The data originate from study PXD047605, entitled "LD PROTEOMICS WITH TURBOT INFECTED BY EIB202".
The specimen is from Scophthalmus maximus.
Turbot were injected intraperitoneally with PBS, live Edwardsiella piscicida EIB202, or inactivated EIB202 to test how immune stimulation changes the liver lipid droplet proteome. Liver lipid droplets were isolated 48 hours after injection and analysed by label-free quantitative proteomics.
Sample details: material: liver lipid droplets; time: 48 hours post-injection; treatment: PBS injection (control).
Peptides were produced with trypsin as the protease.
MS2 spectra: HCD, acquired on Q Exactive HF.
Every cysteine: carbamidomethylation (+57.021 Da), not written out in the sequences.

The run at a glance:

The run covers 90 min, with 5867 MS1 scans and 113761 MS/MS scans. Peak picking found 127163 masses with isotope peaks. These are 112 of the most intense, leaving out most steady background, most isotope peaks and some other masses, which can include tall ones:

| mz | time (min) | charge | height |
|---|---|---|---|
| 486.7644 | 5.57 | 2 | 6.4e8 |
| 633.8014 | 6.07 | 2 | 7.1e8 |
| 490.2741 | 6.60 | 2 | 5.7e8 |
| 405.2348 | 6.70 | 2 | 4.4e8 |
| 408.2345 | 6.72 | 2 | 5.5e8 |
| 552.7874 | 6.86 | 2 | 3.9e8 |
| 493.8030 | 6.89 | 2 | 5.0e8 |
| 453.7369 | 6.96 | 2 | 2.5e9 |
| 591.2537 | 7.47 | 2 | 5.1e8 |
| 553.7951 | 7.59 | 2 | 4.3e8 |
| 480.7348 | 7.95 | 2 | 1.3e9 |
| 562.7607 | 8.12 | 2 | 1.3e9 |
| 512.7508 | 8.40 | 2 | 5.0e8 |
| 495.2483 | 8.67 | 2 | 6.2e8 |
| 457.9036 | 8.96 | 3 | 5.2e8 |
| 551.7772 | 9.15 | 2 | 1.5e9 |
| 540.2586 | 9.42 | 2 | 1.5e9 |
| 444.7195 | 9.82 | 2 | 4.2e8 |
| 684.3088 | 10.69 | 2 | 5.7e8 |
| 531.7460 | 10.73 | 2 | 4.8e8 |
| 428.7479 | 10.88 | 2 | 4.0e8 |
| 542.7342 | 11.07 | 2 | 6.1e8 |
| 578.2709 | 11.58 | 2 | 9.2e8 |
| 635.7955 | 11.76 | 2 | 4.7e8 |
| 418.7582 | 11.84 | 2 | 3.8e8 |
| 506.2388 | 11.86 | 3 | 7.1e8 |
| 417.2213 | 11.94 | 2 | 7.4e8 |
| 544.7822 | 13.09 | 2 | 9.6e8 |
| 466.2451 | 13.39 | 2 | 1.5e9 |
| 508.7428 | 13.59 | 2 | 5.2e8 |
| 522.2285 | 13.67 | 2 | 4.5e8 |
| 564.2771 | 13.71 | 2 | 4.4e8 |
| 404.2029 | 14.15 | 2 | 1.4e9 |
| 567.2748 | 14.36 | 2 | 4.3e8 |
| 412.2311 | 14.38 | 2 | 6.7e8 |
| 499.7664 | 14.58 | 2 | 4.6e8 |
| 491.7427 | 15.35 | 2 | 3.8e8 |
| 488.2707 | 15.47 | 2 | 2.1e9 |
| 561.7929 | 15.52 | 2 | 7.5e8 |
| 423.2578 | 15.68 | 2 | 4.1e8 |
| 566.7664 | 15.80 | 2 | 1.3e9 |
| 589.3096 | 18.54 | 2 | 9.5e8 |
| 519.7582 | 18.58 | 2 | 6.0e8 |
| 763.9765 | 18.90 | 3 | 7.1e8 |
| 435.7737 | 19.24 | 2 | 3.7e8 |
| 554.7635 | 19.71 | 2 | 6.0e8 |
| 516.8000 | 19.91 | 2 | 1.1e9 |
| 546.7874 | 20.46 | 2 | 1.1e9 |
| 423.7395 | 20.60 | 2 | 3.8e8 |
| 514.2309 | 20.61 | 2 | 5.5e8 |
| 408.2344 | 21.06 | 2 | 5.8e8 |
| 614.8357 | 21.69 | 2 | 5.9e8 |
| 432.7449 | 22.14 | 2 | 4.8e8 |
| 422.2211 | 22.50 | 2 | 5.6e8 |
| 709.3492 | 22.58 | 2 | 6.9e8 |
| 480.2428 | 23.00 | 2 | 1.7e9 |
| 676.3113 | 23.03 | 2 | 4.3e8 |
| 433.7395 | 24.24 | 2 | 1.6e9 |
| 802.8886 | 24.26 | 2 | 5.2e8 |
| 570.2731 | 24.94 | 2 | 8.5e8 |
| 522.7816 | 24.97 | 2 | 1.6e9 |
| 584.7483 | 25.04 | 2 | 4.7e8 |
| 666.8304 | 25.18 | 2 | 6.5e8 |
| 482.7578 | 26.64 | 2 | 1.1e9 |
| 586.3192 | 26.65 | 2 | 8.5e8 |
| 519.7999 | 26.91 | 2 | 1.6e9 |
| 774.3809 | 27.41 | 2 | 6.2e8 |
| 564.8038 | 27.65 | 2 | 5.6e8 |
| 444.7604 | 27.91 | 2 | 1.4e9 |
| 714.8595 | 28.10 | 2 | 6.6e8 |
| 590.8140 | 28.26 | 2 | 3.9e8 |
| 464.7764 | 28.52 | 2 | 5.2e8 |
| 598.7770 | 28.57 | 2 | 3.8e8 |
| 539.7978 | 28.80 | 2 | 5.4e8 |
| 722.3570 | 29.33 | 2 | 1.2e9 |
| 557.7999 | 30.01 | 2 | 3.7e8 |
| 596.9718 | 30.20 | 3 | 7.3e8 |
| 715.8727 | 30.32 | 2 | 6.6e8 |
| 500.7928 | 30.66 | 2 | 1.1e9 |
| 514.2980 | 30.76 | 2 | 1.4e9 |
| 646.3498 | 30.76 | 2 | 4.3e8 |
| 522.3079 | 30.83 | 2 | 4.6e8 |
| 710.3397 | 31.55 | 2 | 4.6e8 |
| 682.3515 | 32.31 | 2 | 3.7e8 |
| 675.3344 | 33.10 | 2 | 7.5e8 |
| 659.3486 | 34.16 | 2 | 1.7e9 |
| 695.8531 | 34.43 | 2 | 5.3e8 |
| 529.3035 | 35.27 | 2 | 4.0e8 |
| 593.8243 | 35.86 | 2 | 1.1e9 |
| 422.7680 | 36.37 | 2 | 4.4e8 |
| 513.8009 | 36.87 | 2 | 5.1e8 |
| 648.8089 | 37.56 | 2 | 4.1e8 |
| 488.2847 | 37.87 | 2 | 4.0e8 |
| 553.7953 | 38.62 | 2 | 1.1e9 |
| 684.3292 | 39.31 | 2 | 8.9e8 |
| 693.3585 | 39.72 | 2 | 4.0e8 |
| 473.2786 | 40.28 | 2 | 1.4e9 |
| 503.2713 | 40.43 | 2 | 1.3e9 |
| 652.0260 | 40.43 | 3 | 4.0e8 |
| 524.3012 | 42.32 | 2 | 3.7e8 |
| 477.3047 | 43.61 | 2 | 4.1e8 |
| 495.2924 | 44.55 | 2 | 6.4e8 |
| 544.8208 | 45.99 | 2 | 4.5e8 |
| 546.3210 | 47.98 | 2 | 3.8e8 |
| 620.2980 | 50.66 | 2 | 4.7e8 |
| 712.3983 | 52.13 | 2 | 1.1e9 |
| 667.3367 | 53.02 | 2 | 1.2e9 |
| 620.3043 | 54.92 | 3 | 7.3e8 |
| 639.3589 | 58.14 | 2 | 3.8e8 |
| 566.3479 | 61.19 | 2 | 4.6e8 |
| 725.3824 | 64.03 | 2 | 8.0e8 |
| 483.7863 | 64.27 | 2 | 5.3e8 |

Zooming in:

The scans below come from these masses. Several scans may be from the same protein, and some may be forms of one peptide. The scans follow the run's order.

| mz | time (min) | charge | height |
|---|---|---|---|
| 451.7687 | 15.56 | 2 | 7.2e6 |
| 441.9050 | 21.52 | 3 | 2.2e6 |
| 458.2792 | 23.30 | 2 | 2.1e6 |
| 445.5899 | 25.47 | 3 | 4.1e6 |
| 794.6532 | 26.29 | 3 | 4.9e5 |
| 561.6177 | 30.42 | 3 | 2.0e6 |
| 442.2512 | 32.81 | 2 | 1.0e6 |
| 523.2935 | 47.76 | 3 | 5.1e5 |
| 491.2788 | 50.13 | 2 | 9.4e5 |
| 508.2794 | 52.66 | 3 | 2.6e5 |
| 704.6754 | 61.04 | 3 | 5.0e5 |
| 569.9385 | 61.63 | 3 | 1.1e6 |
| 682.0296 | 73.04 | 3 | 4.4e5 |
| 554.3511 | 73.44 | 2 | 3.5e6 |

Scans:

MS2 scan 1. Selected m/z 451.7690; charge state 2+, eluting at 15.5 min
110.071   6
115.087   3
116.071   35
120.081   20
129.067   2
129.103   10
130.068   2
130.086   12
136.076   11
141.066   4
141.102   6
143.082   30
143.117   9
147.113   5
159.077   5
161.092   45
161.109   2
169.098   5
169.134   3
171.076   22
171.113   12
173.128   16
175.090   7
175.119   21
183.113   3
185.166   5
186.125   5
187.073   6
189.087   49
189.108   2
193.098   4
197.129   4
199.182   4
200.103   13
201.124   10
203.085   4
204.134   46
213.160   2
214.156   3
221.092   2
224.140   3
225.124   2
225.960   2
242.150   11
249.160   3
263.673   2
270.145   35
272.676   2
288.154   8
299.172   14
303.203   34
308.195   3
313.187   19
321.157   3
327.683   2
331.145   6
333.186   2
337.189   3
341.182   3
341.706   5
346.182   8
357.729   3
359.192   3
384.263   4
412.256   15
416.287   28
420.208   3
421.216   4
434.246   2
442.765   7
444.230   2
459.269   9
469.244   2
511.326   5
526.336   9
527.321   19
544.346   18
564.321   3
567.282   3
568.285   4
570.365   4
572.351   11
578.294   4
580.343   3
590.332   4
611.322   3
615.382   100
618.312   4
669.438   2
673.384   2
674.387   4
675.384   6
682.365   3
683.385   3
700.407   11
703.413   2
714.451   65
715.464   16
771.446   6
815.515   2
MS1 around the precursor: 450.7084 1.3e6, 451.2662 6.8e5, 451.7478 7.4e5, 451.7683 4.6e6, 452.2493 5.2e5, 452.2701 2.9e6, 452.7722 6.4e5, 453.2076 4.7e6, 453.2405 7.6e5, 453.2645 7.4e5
Likeliest peptide: none found
Some peaks fit a peptide that may have been co-isolated: MAQLIGNR/2 at m/z 451.75, with y(1)+ 175.119, b(2)+ 203.085, b(3)+ 331.145, y(3)+ 346.182, b(4)+ 444.230, y(4)+ 459.269, y(5)+ 572.351, y(6)+ 700.407, y(7)+ 771.446

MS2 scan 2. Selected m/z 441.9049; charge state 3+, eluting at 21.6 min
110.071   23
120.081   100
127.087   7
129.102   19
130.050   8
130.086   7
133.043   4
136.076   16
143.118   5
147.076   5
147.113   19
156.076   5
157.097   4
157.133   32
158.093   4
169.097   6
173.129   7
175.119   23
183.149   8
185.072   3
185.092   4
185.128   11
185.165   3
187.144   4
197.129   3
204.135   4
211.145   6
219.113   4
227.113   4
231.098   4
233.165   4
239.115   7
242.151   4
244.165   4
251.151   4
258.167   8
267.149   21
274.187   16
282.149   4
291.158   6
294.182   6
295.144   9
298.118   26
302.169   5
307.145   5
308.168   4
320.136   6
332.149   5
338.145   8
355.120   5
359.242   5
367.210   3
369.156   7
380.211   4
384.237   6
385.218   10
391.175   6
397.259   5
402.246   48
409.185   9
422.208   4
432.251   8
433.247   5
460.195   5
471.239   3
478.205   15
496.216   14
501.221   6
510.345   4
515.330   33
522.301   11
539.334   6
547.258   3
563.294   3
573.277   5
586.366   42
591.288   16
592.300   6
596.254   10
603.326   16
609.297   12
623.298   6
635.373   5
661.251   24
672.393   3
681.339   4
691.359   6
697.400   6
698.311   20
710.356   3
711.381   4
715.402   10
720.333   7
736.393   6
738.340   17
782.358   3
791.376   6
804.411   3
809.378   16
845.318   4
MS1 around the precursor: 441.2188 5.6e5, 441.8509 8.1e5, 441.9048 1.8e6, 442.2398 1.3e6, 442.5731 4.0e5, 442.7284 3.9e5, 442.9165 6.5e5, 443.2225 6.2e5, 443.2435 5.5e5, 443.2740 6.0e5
Likeliest peptide: EAHASLEALQVR, 0.99
Source protein: Putative coiled-coil domain-containing protein 51-like (ccdc51, A0A2U9BEN8)
Assigned peaks:
110.071,immonium H
158.093,y(1)-NH3+
175.119,y(1)+
258.167,y(4)++
274.187,y(2)+
320.136,b(3)-H2O+
338.145,b(3)+
384.237,y(3)-H2O+
385.218,y(3)-NH3+
391.175,b(4)-H2O+
402.246,y(3)+
409.185,b(4)+
478.205,b(5)-H2O+
496.216,b(5)+
515.330,y(4)+
586.366,y(5)+
591.288,b(6)-H2O+
609.297,b(6)+
697.400,y(6)-H2O+
715.402,y(6)+
720.333,b(7)-H2O+
738.340,b(7)+
809.378,b(8)+

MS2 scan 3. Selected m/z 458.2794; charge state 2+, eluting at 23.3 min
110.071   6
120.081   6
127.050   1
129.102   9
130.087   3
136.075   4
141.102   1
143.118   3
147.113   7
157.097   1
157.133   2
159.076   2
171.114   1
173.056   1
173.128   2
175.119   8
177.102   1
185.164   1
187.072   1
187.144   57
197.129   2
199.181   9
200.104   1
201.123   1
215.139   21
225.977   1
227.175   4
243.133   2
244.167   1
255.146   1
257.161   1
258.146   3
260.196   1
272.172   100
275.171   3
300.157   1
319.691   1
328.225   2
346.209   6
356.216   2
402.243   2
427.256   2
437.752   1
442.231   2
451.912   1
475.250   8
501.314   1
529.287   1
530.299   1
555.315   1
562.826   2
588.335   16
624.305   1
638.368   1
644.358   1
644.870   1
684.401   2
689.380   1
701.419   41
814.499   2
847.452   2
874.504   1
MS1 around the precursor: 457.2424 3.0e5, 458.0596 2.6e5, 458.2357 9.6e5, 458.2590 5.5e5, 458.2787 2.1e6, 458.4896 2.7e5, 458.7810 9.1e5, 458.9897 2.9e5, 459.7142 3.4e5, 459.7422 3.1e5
Likeliest peptide: TLLLEAQK, 0.99
Source protein: Putative coiled-coil domain-containing protein 51-like (ccdc51, A0A2U9BEN8)
Assigned peaks:
129.102,y(1)-H2O+
130.087,y(1)-NH3+
147.113,y(1)+
187.144,a(2)+
197.129,b(2)-H2O+
199.181,internal LL-CO
200.104,internal AQ
215.139,b(2)+
227.175,internal LL
243.133,internal LE
257.161,y(2)-H2O+
258.146,y(2)-NH3+
275.171,y(2)+
328.225,b(3)+
346.209,y(3)+
356.216,internal LLE
427.256,internal LLEA
442.231,internal LEAQ
475.250,y(4)+
588.335,y(5)+
701.419,y(6)+
814.499,y(7)+

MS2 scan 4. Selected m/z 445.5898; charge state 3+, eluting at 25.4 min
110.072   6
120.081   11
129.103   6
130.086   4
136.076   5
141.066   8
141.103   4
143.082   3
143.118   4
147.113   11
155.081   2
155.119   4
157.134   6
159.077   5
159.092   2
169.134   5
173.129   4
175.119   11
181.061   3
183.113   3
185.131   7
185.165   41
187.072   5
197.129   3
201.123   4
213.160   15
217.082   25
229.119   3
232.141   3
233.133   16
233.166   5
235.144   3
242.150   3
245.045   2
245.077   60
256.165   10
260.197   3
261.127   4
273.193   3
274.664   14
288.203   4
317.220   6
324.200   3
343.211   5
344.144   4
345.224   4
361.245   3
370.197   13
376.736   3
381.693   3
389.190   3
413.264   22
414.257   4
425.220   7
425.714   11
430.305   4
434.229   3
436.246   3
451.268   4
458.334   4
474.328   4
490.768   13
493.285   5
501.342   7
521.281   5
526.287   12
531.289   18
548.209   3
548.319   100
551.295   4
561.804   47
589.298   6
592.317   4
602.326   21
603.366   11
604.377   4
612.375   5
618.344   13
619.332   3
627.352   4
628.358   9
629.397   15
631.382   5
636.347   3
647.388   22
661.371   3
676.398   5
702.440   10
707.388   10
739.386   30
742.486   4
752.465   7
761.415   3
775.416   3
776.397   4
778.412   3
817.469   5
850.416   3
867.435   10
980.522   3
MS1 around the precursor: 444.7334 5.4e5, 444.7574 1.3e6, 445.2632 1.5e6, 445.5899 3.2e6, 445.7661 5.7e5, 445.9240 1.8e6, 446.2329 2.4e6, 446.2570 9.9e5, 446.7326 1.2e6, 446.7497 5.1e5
Likeliest peptide: VLAALQHAGELGR, 0.99
Source protein: Putative coiled-coil domain-containing protein 51-like (ccdc51, A0A2U9BEN8)
Assigned peaks:
110.072,immonium H
175.119,y(1)+
185.165,a(2)+
213.160,b(2)+
232.141,y(2)+
256.165,internal LAA
345.224,y(3)+
370.197,y(7)++
425.220,y(8)-H2O++
425.714,y(8)-NH3++
434.229,y(8)++
490.768,y(9)++
526.287,y(10)++
531.289,y(5)+
561.804,y(11)++
602.326,y(6)+
618.344,y(12)++
739.386,y(7)+
850.416,y(8)-NH3+
867.435,y(8)+
980.522,y(9)+
Probable second peptide in the scan: ADVELTLK/2 at m/z 444.75, with y(1)+ 147.113, b(2)+ 187.072, y(2)+ 260.197, y(3)+ 361.245, y(4)+ 474.328, y(6)+ 702.440, y(7)+ 817.469

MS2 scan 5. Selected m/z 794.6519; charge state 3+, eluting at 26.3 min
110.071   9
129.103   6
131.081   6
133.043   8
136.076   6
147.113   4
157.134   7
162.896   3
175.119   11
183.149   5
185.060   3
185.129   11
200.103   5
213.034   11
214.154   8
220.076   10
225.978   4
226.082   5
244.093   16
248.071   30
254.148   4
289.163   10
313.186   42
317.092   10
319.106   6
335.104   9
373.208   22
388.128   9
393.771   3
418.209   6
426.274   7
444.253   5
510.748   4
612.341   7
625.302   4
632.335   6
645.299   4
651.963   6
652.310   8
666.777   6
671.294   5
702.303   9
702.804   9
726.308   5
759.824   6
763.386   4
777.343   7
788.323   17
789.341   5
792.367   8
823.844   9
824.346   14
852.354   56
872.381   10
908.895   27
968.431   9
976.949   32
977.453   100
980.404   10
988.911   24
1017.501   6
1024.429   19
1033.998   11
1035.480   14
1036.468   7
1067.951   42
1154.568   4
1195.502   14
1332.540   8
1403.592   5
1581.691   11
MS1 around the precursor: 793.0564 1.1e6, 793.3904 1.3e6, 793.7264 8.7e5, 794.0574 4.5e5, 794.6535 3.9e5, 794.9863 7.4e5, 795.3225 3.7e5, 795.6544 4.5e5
Likeliest peptide: SCSACLGAGDAHCGWCTLENR, 0.99
Source protein: Putative plexin-D1 (SMAX5B_014521, A0A2U9C2K6)
Assigned peaks:
110.071,immonium H
133.043,immonium C(cam)
175.119,y(1)+
220.076,a(2)+
226.082,internal EN-H2O
244.093,internal EN
248.071,b(2)+
289.163,y(2)+
317.092,b(3)-H2O+
319.106,internal CSA
335.104,b(3)+
388.128,b(4)-H2O+
418.209,y(3)+
632.335,y(5)+
666.777,y(10)++
702.303,y(11)++
702.804,y(11)++ M+1
759.824,y(12)++
788.323,y(13)++
792.367,y(6)+
823.844,y(14)++
824.346,y(14)++ M+1
852.354,y(15)++
908.895,y(16)++
980.404,y(17)-NH3++
988.911,y(17)++
1024.429,y(18)++
1035.480,y(8)+
1067.951,y(19)++
1195.502,y(9)+
1332.540,y(10)+
1403.592,y(11)+

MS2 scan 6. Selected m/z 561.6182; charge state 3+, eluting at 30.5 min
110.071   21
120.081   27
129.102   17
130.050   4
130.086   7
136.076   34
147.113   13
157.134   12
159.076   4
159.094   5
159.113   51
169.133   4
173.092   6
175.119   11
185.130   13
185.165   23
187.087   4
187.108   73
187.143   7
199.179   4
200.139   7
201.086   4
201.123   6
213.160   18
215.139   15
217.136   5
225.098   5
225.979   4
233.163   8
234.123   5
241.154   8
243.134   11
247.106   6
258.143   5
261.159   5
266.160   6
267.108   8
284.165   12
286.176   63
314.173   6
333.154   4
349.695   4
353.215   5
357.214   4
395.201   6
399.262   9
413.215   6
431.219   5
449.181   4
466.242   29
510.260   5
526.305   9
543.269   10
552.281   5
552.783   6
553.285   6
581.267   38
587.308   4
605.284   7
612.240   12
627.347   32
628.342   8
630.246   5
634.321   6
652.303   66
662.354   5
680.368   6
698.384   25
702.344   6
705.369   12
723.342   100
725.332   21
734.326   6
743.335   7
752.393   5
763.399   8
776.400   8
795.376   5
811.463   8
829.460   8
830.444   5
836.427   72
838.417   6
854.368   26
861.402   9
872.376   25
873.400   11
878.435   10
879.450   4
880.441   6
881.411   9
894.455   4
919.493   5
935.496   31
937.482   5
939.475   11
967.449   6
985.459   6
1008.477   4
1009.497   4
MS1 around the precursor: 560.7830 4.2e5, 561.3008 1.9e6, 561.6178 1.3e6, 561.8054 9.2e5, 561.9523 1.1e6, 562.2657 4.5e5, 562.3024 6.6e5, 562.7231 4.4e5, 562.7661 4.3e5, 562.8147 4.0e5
Likeliest peptide: EEAHYLELATLEHK, 0.99
Source protein: Putative coiled-coil domain-containing protein 51-like (ccdc51, A0A2U9BEN8)
Assigned peaks:
110.071,immonium H
129.102,y(1)-H2O+
130.086,y(1)-NH3+
136.076,immonium Y
147.113,y(1)+
266.160,y(2)-H2O+
286.176,internal LAT
314.173,y(5)++
349.695,y(6)++
395.201,y(3)-H2O+
399.262,internal LATL
413.215,y(3)+
449.181,b(4)-H2O+
526.305,y(4)+
612.240,b(5)-H2O+
627.347,y(5)+
630.246,b(5)+
680.368,y(6)-H2O+
698.384,y(6)+
725.332,b(6)-H2O+
743.335,b(6)+
811.463,y(7)+
854.368,b(7)-H2O+
872.376,b(7)+
967.449,b(8)-H2O+
985.459,b(8)+

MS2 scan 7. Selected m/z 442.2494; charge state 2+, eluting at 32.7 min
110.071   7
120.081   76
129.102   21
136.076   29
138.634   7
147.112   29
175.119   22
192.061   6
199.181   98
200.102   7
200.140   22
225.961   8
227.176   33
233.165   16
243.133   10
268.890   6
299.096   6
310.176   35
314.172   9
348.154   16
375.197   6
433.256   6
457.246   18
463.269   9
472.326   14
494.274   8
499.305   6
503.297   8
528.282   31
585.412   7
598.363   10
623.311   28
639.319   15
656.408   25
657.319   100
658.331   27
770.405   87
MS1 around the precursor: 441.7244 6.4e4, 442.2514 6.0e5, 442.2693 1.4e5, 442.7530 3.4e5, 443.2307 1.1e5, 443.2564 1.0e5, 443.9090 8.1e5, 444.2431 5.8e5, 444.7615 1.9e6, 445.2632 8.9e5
Likeliest peptide: ILEAFYK, 0.98
Source protein: Putative plexin-D1 (SMAX5B_014521, A0A2U9C2K6)
Assigned peaks:
120.081,immonium F
129.102,y(1)-H2O+
136.076,immonium Y
147.112,y(1)+
199.181,a(2)+
227.176,b(2)+
243.133,internal LE
310.176,y(2)+
314.172,internal LEA
348.154,internal EAF
457.246,y(3)+
528.282,y(4)+
639.319,y(5)-H2O+
657.319,y(5)+
770.405,y(6)+

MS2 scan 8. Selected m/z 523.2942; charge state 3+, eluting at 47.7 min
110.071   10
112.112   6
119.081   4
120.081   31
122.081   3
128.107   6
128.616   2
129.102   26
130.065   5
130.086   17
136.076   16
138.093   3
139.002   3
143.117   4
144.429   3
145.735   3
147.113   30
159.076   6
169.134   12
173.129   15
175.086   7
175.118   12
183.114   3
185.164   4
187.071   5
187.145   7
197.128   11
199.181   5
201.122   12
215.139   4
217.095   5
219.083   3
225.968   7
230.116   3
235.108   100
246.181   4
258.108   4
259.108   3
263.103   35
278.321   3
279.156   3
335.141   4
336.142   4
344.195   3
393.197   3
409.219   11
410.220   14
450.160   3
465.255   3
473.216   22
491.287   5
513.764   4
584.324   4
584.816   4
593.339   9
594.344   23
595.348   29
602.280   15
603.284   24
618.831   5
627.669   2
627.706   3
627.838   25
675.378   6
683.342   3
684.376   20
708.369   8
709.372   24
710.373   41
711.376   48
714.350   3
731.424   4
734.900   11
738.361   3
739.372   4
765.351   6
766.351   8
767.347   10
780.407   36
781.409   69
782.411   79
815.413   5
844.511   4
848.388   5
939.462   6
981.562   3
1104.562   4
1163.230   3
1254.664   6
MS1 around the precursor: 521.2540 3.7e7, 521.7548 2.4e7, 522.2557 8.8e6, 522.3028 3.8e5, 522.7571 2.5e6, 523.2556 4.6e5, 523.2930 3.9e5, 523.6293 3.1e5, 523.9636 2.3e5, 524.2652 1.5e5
Likeliest peptide: VTISGEHLDIGSLVK, 0.99
Source protein: Putative plexin-D1 (SMAX5B_014521, A0A2U9C2K6)
Assigned peaks:
110.071,immonium H
129.102,y(1)-H2O+
130.086,y(1)-NH3+
147.113,y(1)+
173.129,a(2)+
183.114,b(2)-H2O+
201.122,b(2)+
215.139,y(4)-NH3++
246.181,y(2)+
410.220,b(8)-H2O++
491.287,y(9)++
584.324,y(11)++
618.831,y(12)-H2O++
627.838,y(12)++
675.378,y(13)-H2O++
684.376,y(13)++
711.376,b(14)++
731.424,y(7)+
734.900,y(14)++
844.511,y(8)+
981.562,y(9)+
1104.562,b(11)-H2O+
1254.664,y(12)+

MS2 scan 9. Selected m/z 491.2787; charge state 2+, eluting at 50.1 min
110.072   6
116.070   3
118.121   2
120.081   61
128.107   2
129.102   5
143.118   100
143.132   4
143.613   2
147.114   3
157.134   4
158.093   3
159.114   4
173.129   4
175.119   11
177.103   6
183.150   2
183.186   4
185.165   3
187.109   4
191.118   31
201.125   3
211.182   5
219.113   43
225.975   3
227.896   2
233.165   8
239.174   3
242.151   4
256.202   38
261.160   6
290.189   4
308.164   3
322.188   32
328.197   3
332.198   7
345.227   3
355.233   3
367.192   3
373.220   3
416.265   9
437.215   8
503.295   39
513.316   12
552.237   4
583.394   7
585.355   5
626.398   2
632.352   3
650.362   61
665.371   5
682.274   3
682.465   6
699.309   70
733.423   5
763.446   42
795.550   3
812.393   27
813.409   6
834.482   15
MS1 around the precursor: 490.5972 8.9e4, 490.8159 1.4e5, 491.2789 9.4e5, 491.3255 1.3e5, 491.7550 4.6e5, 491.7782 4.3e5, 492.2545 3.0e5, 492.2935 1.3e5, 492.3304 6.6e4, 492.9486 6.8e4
Likeliest peptide: FALFSAAVR, 0.99
Source protein: Putative coiled-coil domain-containing protein 51-like (ccdc51, A0A2U9BEN8)
Assigned peaks:
120.081,immonium F
158.093,y(1)-NH3+
175.119,y(1)+
191.118,a(2)+
219.113,b(2)+
233.165,internal LF-CO
242.151,internal AAV
261.160,internal LF
328.197,y(3)-NH3+
332.198,b(3)+
345.227,y(3)+
373.220,y(7)-H2O++
416.265,y(4)+
503.295,y(5)+
632.352,y(6)-H2O+
650.362,y(6)+
763.446,y(7)+
834.482,y(8)+

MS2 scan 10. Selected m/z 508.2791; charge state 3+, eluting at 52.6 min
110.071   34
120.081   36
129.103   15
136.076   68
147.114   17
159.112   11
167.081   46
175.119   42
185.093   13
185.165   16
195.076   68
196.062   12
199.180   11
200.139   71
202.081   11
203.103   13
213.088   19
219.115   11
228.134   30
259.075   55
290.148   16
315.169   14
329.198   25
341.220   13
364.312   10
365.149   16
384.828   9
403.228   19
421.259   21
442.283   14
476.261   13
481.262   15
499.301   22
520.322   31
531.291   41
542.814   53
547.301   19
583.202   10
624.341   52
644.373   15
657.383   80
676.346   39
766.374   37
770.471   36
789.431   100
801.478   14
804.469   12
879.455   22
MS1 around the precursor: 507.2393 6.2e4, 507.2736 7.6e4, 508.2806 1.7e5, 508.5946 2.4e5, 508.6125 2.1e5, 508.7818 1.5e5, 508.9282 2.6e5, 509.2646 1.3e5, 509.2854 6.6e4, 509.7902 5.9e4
Likeliest peptide: no peptide assigned

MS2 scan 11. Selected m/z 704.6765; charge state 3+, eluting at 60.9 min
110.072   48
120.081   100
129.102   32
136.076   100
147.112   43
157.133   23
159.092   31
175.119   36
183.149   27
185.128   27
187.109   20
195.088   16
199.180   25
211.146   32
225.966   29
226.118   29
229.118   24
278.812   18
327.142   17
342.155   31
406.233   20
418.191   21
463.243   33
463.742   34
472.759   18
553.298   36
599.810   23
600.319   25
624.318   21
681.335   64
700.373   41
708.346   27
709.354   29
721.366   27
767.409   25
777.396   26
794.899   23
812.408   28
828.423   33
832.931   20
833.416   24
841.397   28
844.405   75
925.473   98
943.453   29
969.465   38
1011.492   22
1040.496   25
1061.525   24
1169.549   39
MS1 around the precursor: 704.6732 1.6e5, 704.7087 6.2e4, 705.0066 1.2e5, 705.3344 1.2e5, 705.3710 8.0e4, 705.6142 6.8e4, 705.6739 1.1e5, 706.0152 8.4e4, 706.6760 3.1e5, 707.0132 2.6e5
Likeliest peptide: GHFPLEYVEDPQFFTASK, 0.99
Source protein: Putative plexin-D1 (SMAX5B_014521, A0A2U9C2K6)
Assigned peaks:
110.072,immonium H
120.081,immonium F
129.102,y(1)-H2O+
136.076,immonium Y
147.112,y(1)+
183.149,internal PL-CO
195.088,b(2)+
211.146,internal PL
226.118,internal PQ
229.118,internal VE
342.155,b(3)+
406.233,y(4)+
463.243,y(8)++
463.742,y(8)++ M+1
553.298,y(5)+
681.335,b(6)+
700.373,y(6)+
828.423,y(7)+
844.405,b(7)+
925.473,y(8)+
1040.496,y(9)+
1169.549,y(10)+

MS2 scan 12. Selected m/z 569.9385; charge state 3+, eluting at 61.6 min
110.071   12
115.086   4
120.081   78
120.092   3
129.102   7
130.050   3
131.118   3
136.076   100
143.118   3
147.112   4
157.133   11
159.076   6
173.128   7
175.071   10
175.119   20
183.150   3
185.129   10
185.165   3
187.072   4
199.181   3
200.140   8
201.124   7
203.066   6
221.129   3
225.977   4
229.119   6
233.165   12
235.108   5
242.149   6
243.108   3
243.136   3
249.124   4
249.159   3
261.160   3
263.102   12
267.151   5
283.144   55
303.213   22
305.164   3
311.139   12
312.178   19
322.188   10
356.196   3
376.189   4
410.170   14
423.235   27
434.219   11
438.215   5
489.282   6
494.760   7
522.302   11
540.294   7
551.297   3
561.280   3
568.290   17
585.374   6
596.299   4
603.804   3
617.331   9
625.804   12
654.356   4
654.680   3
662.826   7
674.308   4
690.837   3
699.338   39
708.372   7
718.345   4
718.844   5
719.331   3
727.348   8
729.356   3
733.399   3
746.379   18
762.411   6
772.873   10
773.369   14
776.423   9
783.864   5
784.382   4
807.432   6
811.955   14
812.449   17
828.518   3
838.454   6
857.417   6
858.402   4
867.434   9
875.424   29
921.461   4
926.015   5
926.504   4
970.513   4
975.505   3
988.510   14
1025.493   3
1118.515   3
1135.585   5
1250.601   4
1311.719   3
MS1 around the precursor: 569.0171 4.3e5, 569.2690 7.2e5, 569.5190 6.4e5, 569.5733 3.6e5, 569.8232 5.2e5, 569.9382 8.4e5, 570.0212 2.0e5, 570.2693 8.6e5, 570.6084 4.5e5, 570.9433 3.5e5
Likeliest peptide: YFFDFLEEQADKR, 0.99
Source protein: Putative plexin-D1 (SMAX5B_014521, A0A2U9C2K6)
Assigned peaks:
120.081,immonium F
136.076,immonium Y
159.076,internal AD-CO
175.119,y(1)+
187.072,internal AD
233.165,internal FL-CO
235.108,internal FD-CO
243.136,internal LE
261.160,internal FL
263.102,internal FD
283.144,a(2)+
303.213,y(2)+
311.139,b(2)+
376.189,internal DFL
410.170,internal FFD
438.215,y(7)++
489.282,y(4)+
494.760,y(8)++
568.290,y(9)++
617.331,y(5)+
625.804,y(10)++
699.338,y(11)++
729.356,y(6)-NH3+
746.379,y(6)+
772.873,y(12)++
773.369,y(12)++ M+1
857.417,y(7)-H2O+
858.402,y(7)-NH3+
875.424,y(7)+
988.510,y(8)+
1135.585,y(9)+
1250.601,y(10)+

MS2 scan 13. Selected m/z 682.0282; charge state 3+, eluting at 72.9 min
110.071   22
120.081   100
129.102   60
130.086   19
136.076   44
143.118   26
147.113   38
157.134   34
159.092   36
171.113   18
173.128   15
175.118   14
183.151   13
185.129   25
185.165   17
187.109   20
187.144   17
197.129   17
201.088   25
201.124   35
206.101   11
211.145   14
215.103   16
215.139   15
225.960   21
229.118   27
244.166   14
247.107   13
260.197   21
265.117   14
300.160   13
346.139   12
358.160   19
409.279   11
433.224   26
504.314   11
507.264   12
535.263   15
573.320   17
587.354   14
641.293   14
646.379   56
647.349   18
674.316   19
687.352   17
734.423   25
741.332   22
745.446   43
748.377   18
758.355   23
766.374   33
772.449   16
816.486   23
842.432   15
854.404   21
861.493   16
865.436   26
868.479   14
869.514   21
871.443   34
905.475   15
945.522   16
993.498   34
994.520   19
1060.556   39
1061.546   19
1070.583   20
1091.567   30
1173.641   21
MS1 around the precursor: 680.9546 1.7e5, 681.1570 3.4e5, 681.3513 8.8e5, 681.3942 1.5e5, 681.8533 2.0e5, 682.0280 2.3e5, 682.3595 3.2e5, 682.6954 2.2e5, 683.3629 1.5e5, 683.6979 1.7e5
Likeliest peptide: ALEMNQAIIDEAVETGVLK, 0.99
Source protein: D-glutamate cyclase (DGLUCY, A0A8D3ARU4)
Assigned peaks:
129.102,y(1)-H2O+
130.086,y(1)-NH3+
147.113,y(1)+
157.134,a(2)+
185.129,b(2)+
260.197,y(2)+
358.160,internal IDE
646.379,y(6)+
741.332,b(7)-NH3+
745.446,y(7)+
758.355,b(7)+
816.486,y(8)+
854.404,b(8)-NH3+
871.443,b(8)+
945.522,y(9)+
1060.556,y(10)+
1173.641,y(11)+

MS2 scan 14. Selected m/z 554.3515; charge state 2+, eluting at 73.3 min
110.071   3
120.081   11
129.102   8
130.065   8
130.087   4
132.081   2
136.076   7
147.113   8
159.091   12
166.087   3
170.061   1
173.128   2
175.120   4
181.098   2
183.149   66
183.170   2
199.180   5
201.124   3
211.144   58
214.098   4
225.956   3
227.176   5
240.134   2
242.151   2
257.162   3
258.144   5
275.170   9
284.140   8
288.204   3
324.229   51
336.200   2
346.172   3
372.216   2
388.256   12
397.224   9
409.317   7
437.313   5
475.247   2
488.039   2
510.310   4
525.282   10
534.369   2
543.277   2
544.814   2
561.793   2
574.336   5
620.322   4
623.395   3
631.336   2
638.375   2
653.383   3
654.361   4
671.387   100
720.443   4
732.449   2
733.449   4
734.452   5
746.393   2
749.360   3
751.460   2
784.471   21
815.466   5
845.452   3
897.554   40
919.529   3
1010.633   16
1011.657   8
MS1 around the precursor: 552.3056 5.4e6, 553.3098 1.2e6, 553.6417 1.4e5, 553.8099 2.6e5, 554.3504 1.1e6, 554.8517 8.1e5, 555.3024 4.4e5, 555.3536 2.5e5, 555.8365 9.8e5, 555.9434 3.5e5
Likeliest peptide: PLLIPWLQK, 0.99
Source protein: Interferon regulatory factor 3 (irf3, A0A2U9CM40)
Assigned peaks:
129.102,y(1)-H2O+
130.087,y(1)-NH3+
147.113,y(1)+
159.091,immonium W
183.149,a(2)+
199.180,internal LL-CO
211.144,b(2)+
227.176,internal LL
242.151,internal LQ
257.162,y(2)-H2O+
258.144,y(2)-NH3+
275.170,y(2)+
284.140,internal PW
324.229,b(3)+
336.200,y(5)++
388.256,y(3)+
397.224,internal IPW
409.317,a(4)+
437.313,b(4)+
510.310,internal LIPW
525.282,internal PWLQ
534.369,b(5)+
574.336,y(4)+
654.361,y(5)-NH3+
671.387,y(5)+
720.443,b(6)+
784.471,y(6)+
897.554,y(7)+
1010.633,y(8)+

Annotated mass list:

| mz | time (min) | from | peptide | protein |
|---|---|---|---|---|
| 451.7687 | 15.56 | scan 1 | unknown | - |
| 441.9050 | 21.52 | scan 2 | EAHASLEALQVR | ccdc51 |
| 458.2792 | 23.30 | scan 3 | TLLLEAQK | ccdc51 |
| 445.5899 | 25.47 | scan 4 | VLAALQHAGELGR | ccdc51 |
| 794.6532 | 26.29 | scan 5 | SCSACLGAGDAHCGWCTLENR | Putative plexin-D1 (A0A2U9C2K6) |
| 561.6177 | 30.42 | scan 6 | EEAHYLELATLEHK | ccdc51 |
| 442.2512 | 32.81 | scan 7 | ILEAFYK | Putative plexin-D1 (A0A2U9C2K6) |
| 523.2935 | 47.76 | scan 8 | VTISGEHLDIGSLVK | Putative plexin-D1 (A0A2U9C2K6) |
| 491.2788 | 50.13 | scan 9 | FALFSAAVR | ccdc51 |
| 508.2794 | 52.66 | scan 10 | unknown | - |
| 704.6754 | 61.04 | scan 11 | GHFPLEYVEDPQFFTASK | Putative plexin-D1 (A0A2U9C2K6) |
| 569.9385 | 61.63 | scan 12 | YFFDFLEEQADKR | Putative plexin-D1 (A0A2U9C2K6) |
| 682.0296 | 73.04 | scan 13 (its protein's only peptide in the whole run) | ALEMNQAIIDEAVETGVLK | DGLUCY (rests on one peptide) |
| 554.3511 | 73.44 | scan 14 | PLLIPWLQK | irf3 |

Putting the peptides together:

- Scans 2, 3, 4, 6 and 9: 5 peptides of Putative coiled-coil domain-containing protein 51-like (ccdc51, A0A2U9BEN8). These scans cover residues 63-75, 128-139, 153-166, 189-197 and 242-249 of its 443 residues.
- Scans 5, 7, 8, 11 and 12: 5 peptides of Putative plexin-D1 (SMAX5B_014521, A0A2U9C2K6). These scans cover residues 523-543, 971-985, 1142-1159, 1563-1569 and 1715-1727 of its 1901 residues.